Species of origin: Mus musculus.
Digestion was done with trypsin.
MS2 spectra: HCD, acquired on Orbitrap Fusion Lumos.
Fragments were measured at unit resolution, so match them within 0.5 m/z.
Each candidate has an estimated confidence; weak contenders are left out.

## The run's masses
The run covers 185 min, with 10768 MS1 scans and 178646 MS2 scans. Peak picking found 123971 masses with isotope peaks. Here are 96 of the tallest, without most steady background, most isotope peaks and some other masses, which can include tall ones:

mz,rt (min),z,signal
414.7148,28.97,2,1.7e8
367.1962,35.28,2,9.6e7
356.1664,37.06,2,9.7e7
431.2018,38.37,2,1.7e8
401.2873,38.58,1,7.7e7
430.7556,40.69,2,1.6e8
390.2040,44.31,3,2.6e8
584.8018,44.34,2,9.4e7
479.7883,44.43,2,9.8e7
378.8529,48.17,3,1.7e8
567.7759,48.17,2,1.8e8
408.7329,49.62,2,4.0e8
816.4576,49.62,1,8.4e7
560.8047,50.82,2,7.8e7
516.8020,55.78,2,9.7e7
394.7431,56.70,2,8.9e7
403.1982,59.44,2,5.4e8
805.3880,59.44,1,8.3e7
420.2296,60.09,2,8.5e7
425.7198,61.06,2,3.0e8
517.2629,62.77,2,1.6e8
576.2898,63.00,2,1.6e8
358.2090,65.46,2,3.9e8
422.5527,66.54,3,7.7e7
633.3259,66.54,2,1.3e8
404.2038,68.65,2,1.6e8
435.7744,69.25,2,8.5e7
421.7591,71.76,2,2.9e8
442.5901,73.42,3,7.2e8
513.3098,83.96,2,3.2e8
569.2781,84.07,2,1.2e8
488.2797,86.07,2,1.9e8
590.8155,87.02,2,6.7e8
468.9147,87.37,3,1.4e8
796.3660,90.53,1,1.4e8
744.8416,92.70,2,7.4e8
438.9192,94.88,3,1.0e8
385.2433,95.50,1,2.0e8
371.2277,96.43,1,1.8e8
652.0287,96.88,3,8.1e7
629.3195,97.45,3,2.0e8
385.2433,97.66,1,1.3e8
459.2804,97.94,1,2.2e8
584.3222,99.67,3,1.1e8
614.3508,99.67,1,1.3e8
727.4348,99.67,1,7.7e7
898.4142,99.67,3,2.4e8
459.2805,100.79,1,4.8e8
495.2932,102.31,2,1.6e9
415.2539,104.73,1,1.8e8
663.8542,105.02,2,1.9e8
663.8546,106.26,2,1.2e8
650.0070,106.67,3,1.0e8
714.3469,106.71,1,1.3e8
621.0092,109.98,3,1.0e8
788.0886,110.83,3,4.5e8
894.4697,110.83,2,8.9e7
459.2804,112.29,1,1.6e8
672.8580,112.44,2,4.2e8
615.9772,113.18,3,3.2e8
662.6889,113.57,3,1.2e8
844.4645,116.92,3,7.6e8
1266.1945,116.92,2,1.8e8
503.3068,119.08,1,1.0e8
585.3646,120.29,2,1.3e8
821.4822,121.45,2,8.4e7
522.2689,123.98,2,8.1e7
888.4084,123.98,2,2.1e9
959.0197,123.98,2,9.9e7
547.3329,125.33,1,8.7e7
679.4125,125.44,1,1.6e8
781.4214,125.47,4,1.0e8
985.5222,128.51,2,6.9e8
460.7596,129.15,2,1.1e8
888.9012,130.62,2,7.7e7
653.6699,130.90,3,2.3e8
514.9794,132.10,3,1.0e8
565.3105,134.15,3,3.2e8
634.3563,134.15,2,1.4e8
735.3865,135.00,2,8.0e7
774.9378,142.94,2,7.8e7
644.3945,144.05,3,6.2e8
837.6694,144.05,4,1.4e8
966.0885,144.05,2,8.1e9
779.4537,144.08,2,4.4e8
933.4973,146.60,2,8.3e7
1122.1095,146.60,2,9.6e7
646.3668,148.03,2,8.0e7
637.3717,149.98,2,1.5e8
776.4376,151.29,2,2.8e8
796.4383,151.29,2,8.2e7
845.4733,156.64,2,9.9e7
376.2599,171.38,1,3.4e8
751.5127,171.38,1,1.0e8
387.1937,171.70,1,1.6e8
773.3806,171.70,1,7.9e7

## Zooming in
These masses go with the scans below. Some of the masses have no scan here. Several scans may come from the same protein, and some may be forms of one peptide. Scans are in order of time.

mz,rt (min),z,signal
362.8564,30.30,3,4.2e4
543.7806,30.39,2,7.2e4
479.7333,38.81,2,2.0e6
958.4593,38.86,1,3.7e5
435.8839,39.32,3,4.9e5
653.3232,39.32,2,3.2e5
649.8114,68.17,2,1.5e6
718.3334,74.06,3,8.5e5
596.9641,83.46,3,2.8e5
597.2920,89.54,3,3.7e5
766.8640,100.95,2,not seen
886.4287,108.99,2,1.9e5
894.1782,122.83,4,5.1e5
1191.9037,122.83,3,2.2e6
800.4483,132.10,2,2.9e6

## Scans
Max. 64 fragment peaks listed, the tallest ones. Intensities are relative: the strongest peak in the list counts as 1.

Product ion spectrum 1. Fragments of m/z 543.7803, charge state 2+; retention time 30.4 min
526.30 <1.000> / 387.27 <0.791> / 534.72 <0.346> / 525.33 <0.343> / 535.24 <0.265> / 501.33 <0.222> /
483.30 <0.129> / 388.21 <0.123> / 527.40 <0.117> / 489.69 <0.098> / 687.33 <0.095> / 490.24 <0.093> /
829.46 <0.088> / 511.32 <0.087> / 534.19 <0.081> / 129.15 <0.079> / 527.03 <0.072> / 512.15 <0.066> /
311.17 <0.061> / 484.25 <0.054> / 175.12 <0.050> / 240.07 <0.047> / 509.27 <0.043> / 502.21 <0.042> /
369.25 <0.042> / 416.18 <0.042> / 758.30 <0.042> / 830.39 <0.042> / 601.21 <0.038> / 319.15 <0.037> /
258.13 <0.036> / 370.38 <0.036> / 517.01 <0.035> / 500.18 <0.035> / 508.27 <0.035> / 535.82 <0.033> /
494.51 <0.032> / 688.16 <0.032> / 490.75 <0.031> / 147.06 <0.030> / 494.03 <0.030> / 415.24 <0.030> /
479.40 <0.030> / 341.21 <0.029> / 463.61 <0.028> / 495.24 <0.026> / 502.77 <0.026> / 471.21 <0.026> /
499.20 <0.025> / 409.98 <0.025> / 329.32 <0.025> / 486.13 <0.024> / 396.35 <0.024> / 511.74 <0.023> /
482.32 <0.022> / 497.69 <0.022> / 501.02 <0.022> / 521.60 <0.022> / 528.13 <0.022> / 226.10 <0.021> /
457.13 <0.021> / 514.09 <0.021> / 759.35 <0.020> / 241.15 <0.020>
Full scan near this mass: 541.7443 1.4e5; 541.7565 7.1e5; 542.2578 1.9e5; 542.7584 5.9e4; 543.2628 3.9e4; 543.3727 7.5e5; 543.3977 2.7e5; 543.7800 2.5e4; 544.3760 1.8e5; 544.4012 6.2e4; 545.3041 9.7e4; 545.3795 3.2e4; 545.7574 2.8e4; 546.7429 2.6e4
Ions assigned: 147.06 (y1), 501.33 (y4), 829.46 (y8), 258.13 (b2), 457.13 (b5), 129.15 (y1-H2O), 483.30 (y4-H2O), 240.07 (b2-H2O), 311.17 (b3-H2O), 687.33 (b7 or y6), 534.72 (precursor-H2O^2), 502.21 (y4 13C), 830.39 (y8 13C)
Leading candidate: EQAAGETPRK, probability 99%
Source protein: SH2 domain-containing protein 3C (Sh2d3c, Q9QZS8)

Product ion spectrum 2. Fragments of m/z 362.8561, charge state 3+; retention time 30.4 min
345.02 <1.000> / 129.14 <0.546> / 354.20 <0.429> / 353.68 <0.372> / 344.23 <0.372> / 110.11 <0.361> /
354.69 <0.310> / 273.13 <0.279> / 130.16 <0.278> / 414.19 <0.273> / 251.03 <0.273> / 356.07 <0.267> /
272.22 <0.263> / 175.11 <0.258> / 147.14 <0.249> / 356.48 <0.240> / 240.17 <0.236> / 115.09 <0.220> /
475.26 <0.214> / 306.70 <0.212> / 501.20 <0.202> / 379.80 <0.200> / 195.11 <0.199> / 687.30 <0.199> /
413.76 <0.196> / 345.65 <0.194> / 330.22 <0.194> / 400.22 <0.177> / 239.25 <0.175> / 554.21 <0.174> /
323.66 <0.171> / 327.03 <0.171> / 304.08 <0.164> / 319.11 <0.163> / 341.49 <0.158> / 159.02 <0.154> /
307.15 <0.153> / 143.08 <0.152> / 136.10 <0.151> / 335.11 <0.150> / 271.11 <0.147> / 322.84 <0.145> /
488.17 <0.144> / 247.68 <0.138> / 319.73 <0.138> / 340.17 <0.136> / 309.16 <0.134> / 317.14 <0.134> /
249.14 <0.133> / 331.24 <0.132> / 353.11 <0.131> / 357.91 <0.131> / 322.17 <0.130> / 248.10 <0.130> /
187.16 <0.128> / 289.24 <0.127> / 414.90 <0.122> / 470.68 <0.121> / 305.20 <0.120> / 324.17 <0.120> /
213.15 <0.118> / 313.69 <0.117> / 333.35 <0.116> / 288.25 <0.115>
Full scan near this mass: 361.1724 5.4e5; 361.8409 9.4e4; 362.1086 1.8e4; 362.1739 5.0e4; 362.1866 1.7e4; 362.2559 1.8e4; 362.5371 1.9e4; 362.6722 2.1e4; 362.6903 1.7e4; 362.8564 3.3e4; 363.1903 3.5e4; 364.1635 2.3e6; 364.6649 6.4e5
Ions assigned: 147.14 (y1), 501.20 (y4), 379.80 (y7^2), 129.14 (y1-H2O), 344.23 (y6^2 or b7^2), 400.22 (y3 or b4), 687.30 (b7 or y6)
Leading candidate: EQAAGETPRK, probability 98%
Source protein: SH2 domain-containing protein 3C (Sh2d3c, Q9QZS8)

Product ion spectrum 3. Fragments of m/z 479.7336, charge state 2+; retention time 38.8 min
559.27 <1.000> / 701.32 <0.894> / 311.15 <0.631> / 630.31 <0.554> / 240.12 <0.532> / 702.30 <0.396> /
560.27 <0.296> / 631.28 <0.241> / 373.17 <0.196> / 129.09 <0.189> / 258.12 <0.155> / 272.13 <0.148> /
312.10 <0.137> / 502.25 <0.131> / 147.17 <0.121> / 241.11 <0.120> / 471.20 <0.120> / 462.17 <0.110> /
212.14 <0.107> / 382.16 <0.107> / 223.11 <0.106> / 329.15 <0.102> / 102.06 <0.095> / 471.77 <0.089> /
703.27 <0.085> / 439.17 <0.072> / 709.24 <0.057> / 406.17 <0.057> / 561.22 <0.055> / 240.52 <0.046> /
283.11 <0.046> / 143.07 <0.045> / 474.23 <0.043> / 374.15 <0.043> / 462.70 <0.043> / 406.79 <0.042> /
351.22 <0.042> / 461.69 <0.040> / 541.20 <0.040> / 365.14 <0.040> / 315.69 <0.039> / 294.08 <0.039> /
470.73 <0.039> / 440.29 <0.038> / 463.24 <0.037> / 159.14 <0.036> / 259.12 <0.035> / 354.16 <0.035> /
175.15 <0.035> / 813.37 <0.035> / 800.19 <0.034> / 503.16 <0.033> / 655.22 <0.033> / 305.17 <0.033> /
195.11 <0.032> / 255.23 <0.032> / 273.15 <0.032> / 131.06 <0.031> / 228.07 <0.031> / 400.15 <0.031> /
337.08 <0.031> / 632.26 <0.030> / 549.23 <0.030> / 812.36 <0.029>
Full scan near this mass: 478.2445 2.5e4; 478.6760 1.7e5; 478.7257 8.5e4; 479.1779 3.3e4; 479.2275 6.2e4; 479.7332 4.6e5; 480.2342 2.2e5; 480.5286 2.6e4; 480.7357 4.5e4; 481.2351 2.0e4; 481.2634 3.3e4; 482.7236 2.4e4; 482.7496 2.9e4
Against scan 1, the neutral mass is about 128.09 Da lighter. Recurring here: scan 1's b2. Moved by the same mass: scan 1's b5 to 329.15 (b3 here), y4 to 373.17 (y3 here), y8 to 701.32 (y7 here).
Ions assigned: 175.15 (y1), 272.13 (y2), 373.17 (y3), 502.25 (y4), 559.27 (y5), 630.31 (y6), 315.69 (y6^2), 701.32 (y7), 351.22 (y7^2), 258.12 (b2), 329.15 (b3), 400.15 (b4), 541.20 (y5-H2O), 812.36 (y8-NH3), 240.12 (b2-H2O), 311.15 (b3-H2O), 382.16 (b4-H2O), 439.17 (b5-H2O), 102.06 (a1), 470.73 (precursor-H2O^2), 374.15 (y3 13C), 503.16 (y4 13C), 560.27 (y5 13C), 631.28 (y6 13C), 702.30 (y7 13C)
Leading candidate: EQAAGETPR, probability 99%
Source protein: SH2 domain-containing protein 3C (Sh2d3c, Q9QZS8)

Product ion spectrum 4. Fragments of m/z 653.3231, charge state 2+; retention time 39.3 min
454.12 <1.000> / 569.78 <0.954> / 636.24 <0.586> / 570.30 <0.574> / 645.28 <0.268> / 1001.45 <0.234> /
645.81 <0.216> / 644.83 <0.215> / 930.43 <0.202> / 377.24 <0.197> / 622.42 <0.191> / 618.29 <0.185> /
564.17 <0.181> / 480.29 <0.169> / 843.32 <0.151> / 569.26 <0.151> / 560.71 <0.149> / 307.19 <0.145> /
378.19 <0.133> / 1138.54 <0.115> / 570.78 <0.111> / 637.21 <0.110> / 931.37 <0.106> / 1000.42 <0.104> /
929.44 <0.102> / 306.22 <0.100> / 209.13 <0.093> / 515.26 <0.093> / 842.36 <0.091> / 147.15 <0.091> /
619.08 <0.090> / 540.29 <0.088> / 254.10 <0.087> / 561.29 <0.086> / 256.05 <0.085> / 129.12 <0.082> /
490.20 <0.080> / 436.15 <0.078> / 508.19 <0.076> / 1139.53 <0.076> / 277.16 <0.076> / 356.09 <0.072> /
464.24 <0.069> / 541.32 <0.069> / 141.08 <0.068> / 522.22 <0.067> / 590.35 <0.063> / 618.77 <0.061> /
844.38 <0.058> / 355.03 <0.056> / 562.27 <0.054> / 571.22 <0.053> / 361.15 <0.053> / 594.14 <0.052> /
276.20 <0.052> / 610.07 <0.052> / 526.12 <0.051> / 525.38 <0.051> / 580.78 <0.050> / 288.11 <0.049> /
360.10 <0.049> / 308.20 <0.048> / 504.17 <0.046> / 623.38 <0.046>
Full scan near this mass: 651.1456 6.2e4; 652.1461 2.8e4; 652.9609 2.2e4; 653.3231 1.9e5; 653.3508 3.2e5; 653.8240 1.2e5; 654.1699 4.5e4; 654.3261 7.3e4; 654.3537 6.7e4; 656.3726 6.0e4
Ions assigned: 147.15 (y1), 307.19 (y2), 842.36 (y7), 929.44 (y8), 1000.42 (y9), 569.78 (y10^2), 306.22 (b3), 377.24 (b4), 464.24 (b5), 561.29 (b6), 129.12 (y1-H2O), 504.17 (y4-NH3), 288.11 (b3-H2O), 141.08 (a2), 436.15 (a5)
Leading candidate: APHASPSHTLC[+57.0215]K, probability 99%
Source protein: SH2 domain-containing protein 3C (Sh2d3c, Q9QZS8)

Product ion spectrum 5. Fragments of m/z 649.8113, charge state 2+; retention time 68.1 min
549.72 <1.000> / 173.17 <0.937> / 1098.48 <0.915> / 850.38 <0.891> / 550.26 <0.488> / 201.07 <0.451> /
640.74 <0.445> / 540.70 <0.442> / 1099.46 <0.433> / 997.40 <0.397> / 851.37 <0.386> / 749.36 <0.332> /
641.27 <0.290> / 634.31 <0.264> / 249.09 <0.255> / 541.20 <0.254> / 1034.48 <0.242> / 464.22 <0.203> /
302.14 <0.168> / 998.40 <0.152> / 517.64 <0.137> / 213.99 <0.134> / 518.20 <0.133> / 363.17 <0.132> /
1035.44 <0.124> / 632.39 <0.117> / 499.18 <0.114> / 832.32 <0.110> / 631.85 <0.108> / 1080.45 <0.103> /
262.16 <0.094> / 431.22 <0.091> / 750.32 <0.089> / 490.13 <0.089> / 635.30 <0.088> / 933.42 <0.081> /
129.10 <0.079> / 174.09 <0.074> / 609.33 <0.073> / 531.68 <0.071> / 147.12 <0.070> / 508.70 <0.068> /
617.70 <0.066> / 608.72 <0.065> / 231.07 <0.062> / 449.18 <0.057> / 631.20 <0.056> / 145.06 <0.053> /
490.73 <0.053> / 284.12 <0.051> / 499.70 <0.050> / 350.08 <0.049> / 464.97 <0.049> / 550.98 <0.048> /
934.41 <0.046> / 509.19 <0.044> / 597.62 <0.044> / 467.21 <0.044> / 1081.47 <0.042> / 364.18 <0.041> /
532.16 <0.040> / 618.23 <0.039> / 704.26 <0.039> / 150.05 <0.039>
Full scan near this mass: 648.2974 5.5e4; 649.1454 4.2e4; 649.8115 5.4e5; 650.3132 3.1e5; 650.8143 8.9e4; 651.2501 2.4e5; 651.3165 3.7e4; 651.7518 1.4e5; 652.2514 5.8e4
Ions assigned: 147.12 (y1), 262.16 (y2), 363.17 (y3), 464.22 (y4), 634.31 (y6), 749.36 (y7), 850.38 (y8), 997.40 (y9), 499.18 (y9^2), 1098.48 (y10), 549.72 (y10^2), 201.07 (b2), 302.14 (b3), 449.18 (b4), 550.26 (b5), 129.10 (y1-H2O), 832.32 (y8-H2O), 1080.45 (y10-H2O), 284.12 (b3-H2O), 431.22 (b4-H2O), 532.16 (b5-H2O), 704.26 (b7-H2O), 173.17 (a2), 640.74 (precursor-H2O^2), 364.18 (y3 13C), 635.30 (y6 13C), 750.32 (y7 13C), 851.37 (y8 13C), 998.40 (y9 13C), 1099.46 (y10 13C)
Leading candidate: SITM[+15.9949]TDGLTTDK, probability 99%
Source protein: SH2 domain-containing protein 3C (Sh2d3c, Q9QZS8)

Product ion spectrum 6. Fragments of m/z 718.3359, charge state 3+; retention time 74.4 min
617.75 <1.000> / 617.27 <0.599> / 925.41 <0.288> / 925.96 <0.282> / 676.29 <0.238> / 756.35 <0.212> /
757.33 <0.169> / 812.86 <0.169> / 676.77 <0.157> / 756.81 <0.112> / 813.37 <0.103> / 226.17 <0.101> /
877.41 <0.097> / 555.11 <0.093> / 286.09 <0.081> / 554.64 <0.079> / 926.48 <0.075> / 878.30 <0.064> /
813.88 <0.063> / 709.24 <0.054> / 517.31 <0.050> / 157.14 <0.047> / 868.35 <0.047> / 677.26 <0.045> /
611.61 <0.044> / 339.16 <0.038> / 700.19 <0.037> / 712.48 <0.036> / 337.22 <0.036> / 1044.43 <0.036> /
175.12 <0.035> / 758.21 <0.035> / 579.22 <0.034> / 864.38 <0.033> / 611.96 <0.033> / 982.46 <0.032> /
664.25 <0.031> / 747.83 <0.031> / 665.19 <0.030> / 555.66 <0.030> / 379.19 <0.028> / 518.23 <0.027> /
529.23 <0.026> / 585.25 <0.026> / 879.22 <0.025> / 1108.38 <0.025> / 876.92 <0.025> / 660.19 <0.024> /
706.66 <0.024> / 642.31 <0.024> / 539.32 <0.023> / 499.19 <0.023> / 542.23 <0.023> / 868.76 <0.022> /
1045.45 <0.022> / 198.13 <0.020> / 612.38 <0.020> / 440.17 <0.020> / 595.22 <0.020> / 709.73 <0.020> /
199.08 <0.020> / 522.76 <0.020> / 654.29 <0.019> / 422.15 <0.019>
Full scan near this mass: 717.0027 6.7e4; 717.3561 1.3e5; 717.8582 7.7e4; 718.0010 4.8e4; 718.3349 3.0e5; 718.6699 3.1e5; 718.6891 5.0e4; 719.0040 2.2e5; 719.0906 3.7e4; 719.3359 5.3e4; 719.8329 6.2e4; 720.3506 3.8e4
Ions assigned: 660.19 (y6), 379.19 (y7^2), 982.46 (y9), 676.29 (y13^2), 756.35 (y14^2), 812.86 (y15^2), 877.41 (y16^2), 925.41 (y17^2), 617.75 (y17^3), 529.23 (b5), 286.09 (b3-H2O)
Leading candidate: SSEPQLC[+57.0215]PGNTPKPPGESDR, probability 99%
Source protein: SH2 domain-containing protein 3C (Sh2d3c, Q9QZS8)

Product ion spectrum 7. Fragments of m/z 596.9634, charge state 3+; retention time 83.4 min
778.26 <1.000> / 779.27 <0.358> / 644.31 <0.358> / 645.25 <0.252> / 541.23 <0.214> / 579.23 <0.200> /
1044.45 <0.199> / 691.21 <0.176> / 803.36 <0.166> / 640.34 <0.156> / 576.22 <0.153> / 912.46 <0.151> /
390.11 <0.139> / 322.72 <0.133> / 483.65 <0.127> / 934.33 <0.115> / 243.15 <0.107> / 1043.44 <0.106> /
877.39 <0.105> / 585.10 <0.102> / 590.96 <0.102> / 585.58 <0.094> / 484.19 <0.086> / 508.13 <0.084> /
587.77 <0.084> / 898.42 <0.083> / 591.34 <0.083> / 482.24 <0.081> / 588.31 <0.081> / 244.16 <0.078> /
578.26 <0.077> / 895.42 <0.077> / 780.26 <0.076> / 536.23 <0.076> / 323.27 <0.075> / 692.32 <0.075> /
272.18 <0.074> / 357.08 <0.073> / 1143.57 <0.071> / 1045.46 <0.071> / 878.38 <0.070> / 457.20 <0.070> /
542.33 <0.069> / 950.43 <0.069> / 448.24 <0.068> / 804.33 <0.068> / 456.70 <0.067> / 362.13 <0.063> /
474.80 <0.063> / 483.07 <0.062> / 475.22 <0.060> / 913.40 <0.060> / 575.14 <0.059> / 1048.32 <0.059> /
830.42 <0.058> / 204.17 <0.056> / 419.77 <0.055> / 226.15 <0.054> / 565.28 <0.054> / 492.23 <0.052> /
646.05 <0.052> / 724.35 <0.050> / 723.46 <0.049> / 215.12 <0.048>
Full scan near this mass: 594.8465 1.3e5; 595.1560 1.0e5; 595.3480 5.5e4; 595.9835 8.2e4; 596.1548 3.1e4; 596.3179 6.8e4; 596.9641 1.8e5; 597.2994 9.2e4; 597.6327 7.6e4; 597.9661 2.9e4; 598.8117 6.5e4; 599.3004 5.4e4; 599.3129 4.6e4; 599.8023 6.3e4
Ions assigned: 204.17 (y2), 390.11 (y3), 576.22 (y5), 691.21 (y6), 778.26 (y7), 877.39 (y8), 934.33 (y9), 1048.32 (y10), 912.46 (b8), 456.70 (b8^2), 482.24 (b4-NH3), 724.35 (b6-NH3), 895.42 (b8-NH3), 541.23 (b10-NH3^2 or b10-H2O^2), 590.96 (precursor-H2O^3), 692.32 (y6 13C), 779.27 (y7 13C), 878.38 (y8 13C), 913.40 (b8 13C)
Leading candidate: QKELLENGVSDGEWGK, probability 99%
Source protein: SH2 domain-containing protein 3C (Sh2d3c, Q9QZS8)

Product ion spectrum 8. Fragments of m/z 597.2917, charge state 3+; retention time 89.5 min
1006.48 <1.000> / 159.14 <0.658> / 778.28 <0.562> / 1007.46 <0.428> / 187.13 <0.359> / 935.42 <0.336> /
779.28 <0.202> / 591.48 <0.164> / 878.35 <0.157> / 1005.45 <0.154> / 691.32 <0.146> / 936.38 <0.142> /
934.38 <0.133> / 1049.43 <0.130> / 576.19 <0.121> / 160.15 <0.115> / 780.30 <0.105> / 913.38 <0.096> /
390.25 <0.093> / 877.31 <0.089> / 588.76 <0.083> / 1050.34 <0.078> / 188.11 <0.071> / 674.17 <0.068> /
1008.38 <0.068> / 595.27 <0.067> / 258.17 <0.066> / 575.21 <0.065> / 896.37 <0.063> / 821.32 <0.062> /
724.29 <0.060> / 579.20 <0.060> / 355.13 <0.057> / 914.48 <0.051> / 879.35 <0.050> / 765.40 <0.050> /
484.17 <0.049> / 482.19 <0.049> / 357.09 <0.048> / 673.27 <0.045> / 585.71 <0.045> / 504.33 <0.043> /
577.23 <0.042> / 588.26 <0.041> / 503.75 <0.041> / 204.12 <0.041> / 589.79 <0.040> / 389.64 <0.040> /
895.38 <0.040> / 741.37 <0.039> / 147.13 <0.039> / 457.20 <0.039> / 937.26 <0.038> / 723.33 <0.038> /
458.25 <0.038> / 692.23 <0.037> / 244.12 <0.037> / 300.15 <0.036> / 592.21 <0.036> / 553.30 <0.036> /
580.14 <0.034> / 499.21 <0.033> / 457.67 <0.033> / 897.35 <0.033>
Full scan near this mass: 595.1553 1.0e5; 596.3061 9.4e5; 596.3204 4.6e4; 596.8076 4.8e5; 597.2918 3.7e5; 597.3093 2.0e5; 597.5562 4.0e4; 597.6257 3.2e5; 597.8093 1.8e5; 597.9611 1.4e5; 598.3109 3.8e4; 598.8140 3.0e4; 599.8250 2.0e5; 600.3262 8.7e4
Relative to scan 7, the neutral mass is about 0.98 Da heavier. Shared peaks include that scan's y2, y3, y5, y6, y7, y8 and y9.
Ions assigned: 147.13 (y1), 204.12 (y2), 390.25 (y3), 576.19 (y5), 691.32 (y6), 778.28 (y7), 389.64 (y7^2), 877.31 (y8), 934.38 (y9), 1049.43 (y10), 499.21 (b4), 741.37 (b6), 913.38 (b8), 457.20 (b8^2), 673.27 (y6-H2O), 482.19 (b4-NH3), 595.27 (b5-NH3), 723.33 (b6-H2O), 724.29 (b6-NH3), 895.38 (b8-H2O), 896.37 (b8-NH3), 591.48 (precursor-H2O^3), 159.14 (immonium W), 577.23 (y5 13C), 692.23 (y6 13C), 779.28 (y7 13C), 897.35 (b8-NH3 13C), 914.48 (b8 13C), 1050.34 (y10 13C)
Leading candidate: QKELLEN[+0.9840]GVSDGEWGK, probability 95%
Source protein: SH2 domain-containing protein 3C (Sh2d3c, Q9QZS8)

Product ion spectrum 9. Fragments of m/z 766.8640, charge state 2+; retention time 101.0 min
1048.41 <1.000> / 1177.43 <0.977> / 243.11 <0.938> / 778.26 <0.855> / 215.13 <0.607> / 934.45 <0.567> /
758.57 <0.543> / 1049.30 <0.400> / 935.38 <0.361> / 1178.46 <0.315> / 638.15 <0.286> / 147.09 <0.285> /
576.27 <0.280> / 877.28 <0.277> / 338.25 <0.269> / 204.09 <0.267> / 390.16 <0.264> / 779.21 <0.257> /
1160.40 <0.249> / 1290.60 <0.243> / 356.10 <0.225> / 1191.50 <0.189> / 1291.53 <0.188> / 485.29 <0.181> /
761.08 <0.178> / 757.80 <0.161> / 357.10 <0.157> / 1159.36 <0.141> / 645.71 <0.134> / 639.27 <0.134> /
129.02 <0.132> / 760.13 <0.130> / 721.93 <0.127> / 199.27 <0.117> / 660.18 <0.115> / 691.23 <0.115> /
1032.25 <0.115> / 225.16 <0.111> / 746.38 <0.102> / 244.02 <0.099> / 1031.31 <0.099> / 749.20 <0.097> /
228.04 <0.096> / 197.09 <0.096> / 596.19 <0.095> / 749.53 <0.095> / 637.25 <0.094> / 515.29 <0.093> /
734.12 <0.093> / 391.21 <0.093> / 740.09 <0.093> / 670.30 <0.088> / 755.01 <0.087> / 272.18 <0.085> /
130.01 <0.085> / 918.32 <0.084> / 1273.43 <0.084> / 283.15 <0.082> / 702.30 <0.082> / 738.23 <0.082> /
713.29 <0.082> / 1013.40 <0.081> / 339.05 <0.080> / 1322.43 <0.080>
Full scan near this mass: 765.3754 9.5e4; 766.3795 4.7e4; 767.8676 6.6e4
Against scan 7, the neutral mass is about 256.15 Da lighter. Recurring here: that scan's y2, y3, y5, y6, y7, y8, y9 and y10.
Ions assigned: 147.09 (y1), 204.09 (y2), 390.16 (y3), 576.27 (y5), 691.23 (y6), 778.26 (y7), 877.28 (y8), 934.45 (y9), 1048.41 (y10), 1177.43 (y11), 1290.60 (y12), 645.71 (y12^2), 702.30 (y13^2), 243.11 (b2), 356.10 (b3), 485.29 (b4), 129.02 (y1-H2O), 1160.40 (y11-NH3), 225.16 (b2-H2O), 338.25 (b3-H2O), 738.23 (b7-NH3), 215.13 (a2), 757.80 (precursor-H2O^2), 391.21 (y3 13C), 779.21 (y7 13C), 935.38 (y9 13C), 1049.30 (y10 13C), 1178.46 (y11 13C), 1291.53 (y12 13C)
Leading candidate: ELLENGVSDGEWGK, probability 99%
Source protein: SH2 domain-containing protein 3C (Sh2d3c, Q9QZS8)

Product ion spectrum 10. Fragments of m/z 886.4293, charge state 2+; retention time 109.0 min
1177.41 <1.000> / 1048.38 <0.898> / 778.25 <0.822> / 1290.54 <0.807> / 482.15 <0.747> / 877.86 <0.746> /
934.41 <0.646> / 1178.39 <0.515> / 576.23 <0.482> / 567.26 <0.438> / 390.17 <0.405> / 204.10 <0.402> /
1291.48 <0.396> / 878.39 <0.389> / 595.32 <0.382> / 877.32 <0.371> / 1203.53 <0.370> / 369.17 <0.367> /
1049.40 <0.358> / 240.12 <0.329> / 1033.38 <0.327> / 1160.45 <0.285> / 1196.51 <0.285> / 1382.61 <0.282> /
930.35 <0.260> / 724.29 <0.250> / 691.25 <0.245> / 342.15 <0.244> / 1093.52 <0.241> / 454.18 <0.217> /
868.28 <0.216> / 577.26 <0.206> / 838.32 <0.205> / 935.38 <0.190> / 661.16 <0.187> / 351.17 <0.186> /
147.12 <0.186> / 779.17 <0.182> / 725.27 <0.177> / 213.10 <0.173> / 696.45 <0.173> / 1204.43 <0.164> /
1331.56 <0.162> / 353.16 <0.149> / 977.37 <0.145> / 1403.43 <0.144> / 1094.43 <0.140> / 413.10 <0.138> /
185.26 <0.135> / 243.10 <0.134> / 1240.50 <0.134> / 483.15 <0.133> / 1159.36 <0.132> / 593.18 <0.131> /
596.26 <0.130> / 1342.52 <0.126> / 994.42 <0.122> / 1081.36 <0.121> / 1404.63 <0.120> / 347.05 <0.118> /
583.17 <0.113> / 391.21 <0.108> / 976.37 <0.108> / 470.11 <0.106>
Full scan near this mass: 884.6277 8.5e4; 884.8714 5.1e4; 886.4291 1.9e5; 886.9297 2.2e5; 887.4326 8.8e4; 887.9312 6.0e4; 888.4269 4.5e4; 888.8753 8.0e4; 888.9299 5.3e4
Compared with scan 7, this peptide measures about 17.02 Da lighter. Shared peaks include scan 7's y2, y3, y5, y6, y7, y8, y9 and y10.
Ions assigned: 147.12 (y1), 204.10 (y2), 390.17 (y3), 576.23 (y5), 691.25 (y6), 778.25 (y7), 877.32 (y8), 934.41 (y9), 1048.38 (y10), 1177.41 (y11), 1290.54 (y12), 240.12 (b2), 369.17 (b3), 482.15 (b4), 595.32 (b5), 724.29 (b6), 838.32 (b7), 994.42 (b9), 1196.51 (b11), 1382.61 (b13), 1160.45 (y11-NH3), 351.17 (b3-H2O), 976.37 (b9-H2O), 977.37 (b9-NH3), 454.18 (a4), 696.45 (a6), 877.86 (precursor-H2O^2), 391.21 (y3 13C), 483.15 (b4 13C), 596.26 (b5 13C), 779.17 (y7 13C), 935.38 (y9 13C), 1049.40 (y10 13C), 1178.39 (y11 13C), 1291.48 (y12 13C)
Leading candidate: [-17.0265]-QKELLENGVSDGEWGK, probability 99%
Source protein: SH2 domain-containing protein 3C (Sh2d3c, Q9QZS8)

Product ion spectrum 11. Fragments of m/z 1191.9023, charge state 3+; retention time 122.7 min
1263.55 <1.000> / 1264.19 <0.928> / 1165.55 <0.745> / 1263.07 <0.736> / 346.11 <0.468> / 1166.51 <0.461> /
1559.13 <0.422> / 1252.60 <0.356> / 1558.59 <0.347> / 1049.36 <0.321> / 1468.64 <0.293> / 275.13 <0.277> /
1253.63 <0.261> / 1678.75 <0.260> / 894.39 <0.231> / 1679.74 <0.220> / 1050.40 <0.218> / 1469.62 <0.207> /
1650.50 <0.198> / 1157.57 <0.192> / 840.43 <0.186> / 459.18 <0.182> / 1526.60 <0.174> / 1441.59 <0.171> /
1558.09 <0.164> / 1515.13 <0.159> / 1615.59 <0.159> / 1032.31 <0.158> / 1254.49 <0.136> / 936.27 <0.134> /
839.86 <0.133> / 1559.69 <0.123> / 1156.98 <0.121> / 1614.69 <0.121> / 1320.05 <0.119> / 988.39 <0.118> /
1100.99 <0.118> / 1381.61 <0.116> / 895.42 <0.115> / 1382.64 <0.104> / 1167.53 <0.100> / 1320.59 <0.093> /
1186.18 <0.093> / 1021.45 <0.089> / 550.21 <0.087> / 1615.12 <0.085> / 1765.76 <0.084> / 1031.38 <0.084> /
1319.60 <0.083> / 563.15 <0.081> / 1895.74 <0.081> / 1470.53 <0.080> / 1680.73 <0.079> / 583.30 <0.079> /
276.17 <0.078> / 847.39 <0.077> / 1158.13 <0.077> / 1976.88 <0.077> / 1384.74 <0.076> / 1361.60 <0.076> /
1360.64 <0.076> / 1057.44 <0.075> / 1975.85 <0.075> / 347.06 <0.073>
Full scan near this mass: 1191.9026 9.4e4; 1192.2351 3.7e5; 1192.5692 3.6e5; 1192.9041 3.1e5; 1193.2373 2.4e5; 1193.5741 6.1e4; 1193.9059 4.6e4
Ions assigned: 276.17 (y2), 563.15 (y5), 894.39 (y8), 1165.55 (y11), 583.30 (y11^2), 1252.60 (y12), 1381.61 (y13), 1468.64 (y14), 1678.75 (y16), 839.86 (y16^2), 1765.76 (y17), 1100.99 (y21^2), 1157.57 (y22^2), 1263.55 (y24^2), 1320.05 (y25^2), 1441.59 (y27^2), 1515.13 (y28^2), 1558.59 (y29^2), 1614.69 (y30^2), 1650.50 (y31^2), 275.13 (b2), 346.11 (b3), 459.18 (b4), 936.27 (b8), 1049.36 (b9), 1895.74 (b17), 1031.38 (b9-H2O), 1021.45 (a9), 1032.31 (y20^2 or b9-NH3), 1186.18 (precursor-H2O^3), 895.42 (y8 13C), 1050.40 (b9 13C), 1166.51 (y11 13C), 1382.64 (y13 13C), 1469.62 (y14 13C), 1679.74 (y16 13C)
Leading candidate: NC[+57.0215]ALSM[+15.9949]DQIPDLHSPLSPISESPSSPAYSTVTR, probability 99%
Source protein: SH2 domain-containing protein 3C (Sh2d3c, Q9QZS8)

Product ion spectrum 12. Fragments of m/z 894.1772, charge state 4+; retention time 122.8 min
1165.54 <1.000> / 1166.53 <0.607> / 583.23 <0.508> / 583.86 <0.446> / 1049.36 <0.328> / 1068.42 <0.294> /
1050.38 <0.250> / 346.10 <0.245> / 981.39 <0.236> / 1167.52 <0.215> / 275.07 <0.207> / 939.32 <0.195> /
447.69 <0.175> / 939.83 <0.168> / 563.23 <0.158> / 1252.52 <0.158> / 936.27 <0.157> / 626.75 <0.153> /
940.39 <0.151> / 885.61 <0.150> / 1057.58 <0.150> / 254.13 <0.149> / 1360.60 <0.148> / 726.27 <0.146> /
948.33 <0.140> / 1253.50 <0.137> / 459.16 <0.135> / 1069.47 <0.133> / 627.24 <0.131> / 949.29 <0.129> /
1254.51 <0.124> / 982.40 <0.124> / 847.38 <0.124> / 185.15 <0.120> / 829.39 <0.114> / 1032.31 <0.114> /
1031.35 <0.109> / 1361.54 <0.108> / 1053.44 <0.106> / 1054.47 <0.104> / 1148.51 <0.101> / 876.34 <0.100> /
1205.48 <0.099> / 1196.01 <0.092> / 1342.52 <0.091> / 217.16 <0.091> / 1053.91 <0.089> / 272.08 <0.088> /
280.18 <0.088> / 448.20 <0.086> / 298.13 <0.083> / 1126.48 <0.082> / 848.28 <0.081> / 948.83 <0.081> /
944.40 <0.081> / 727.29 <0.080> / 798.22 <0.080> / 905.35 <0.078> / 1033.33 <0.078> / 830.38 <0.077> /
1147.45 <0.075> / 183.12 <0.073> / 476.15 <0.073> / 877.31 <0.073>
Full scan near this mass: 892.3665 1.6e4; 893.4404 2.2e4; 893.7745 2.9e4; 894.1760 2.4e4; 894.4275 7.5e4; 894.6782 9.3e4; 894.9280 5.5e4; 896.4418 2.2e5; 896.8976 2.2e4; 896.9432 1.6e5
The same neutral mass as scan 11, at another charge and at about the same time. Recurring here: that scan's b3, b4, b8, b9, y5, y11, y11^2 and y12.
Ions assigned: 476.15 (y4), 563.23 (y5), 726.27 (y6), 447.69 (y8^2), 981.39 (y9), 1068.42 (y10), 1165.54 (y11), 583.23 (y11^2), 1252.52 (y12), 626.75 (y12^2), 275.07 (b2), 346.10 (b3), 459.16 (b4), 936.27 (b8), 1049.36 (b9), 905.35 (b16^2), 948.33 (b17^2), 1053.44 (b19^2), 876.34 (y8-H2O), 1147.45 (y11-H2O), 1031.35 (b9-H2O), 1196.01 (b22-H2O^2), 1032.31 (b9-NH3 or y20^2), 1205.48 (b22^2 or y23-H2O^2), 727.29 (y6 13C), 877.31 (y8-H2O 13C), 982.40 (y9 13C), 1050.38 (b9 13C), 1069.47 (y10 13C), 1166.53 (y11 13C)
Leading candidate: NC[+57.0215]ALSM[+15.9949]DQIPDLHSPLSPISESPSSPAYSTVTR, probability 99%
Source protein: SH2 domain-containing protein 3C (Sh2d3c, Q9QZS8)

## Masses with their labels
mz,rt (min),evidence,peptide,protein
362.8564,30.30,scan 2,EQAAGETPRK,Sh2d3c
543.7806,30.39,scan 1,EQAAGETPRK,Sh2d3c
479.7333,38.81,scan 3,EQAAGETPR,Sh2d3c
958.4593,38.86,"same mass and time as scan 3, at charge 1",EQAAGETPR,Sh2d3c
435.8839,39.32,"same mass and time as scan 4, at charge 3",APHASPSHTLC[+57.0215]K,Sh2d3c
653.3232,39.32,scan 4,APHASPSHTLC[+57.0215]K,Sh2d3c
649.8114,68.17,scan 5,SITM[+15.9949]TDGLTTDK,Sh2d3c
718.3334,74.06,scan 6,SSEPQLC[+57.0215]PGNTPKPPGESDR,Sh2d3c
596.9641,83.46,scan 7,QKELLENGVSDGEWGK,Sh2d3c
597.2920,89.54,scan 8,QKELLEN[+0.9840]GVSDGEWGK,Sh2d3c
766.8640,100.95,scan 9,ELLENGVSDGEWGK,Sh2d3c
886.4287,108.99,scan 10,[-17.0265]-QKELLENGVSDGEWGK,Sh2d3c
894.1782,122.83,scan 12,NC[+57.0215]ALSM[+15.9949]DQIPDLHSPLSPISESPSSPAYSTVTR,Sh2d3c
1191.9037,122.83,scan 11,NC[+57.0215]ALSM[+15.9949]DQIPDLHSPLSPISESPSSPAYSTVTR,Sh2d3c
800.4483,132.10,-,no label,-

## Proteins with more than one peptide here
- Scans 1, 2, 3, 4, 5, 6, 7, 8, 9, 10, 11 and 12: 8 peptides of SH2 domain-containing protein 3C (Sh2d3c, Q9QZS8). These scans cover residues 354-365, 387-419, 441-472, 502-511 and 519-534 of its 854 residues.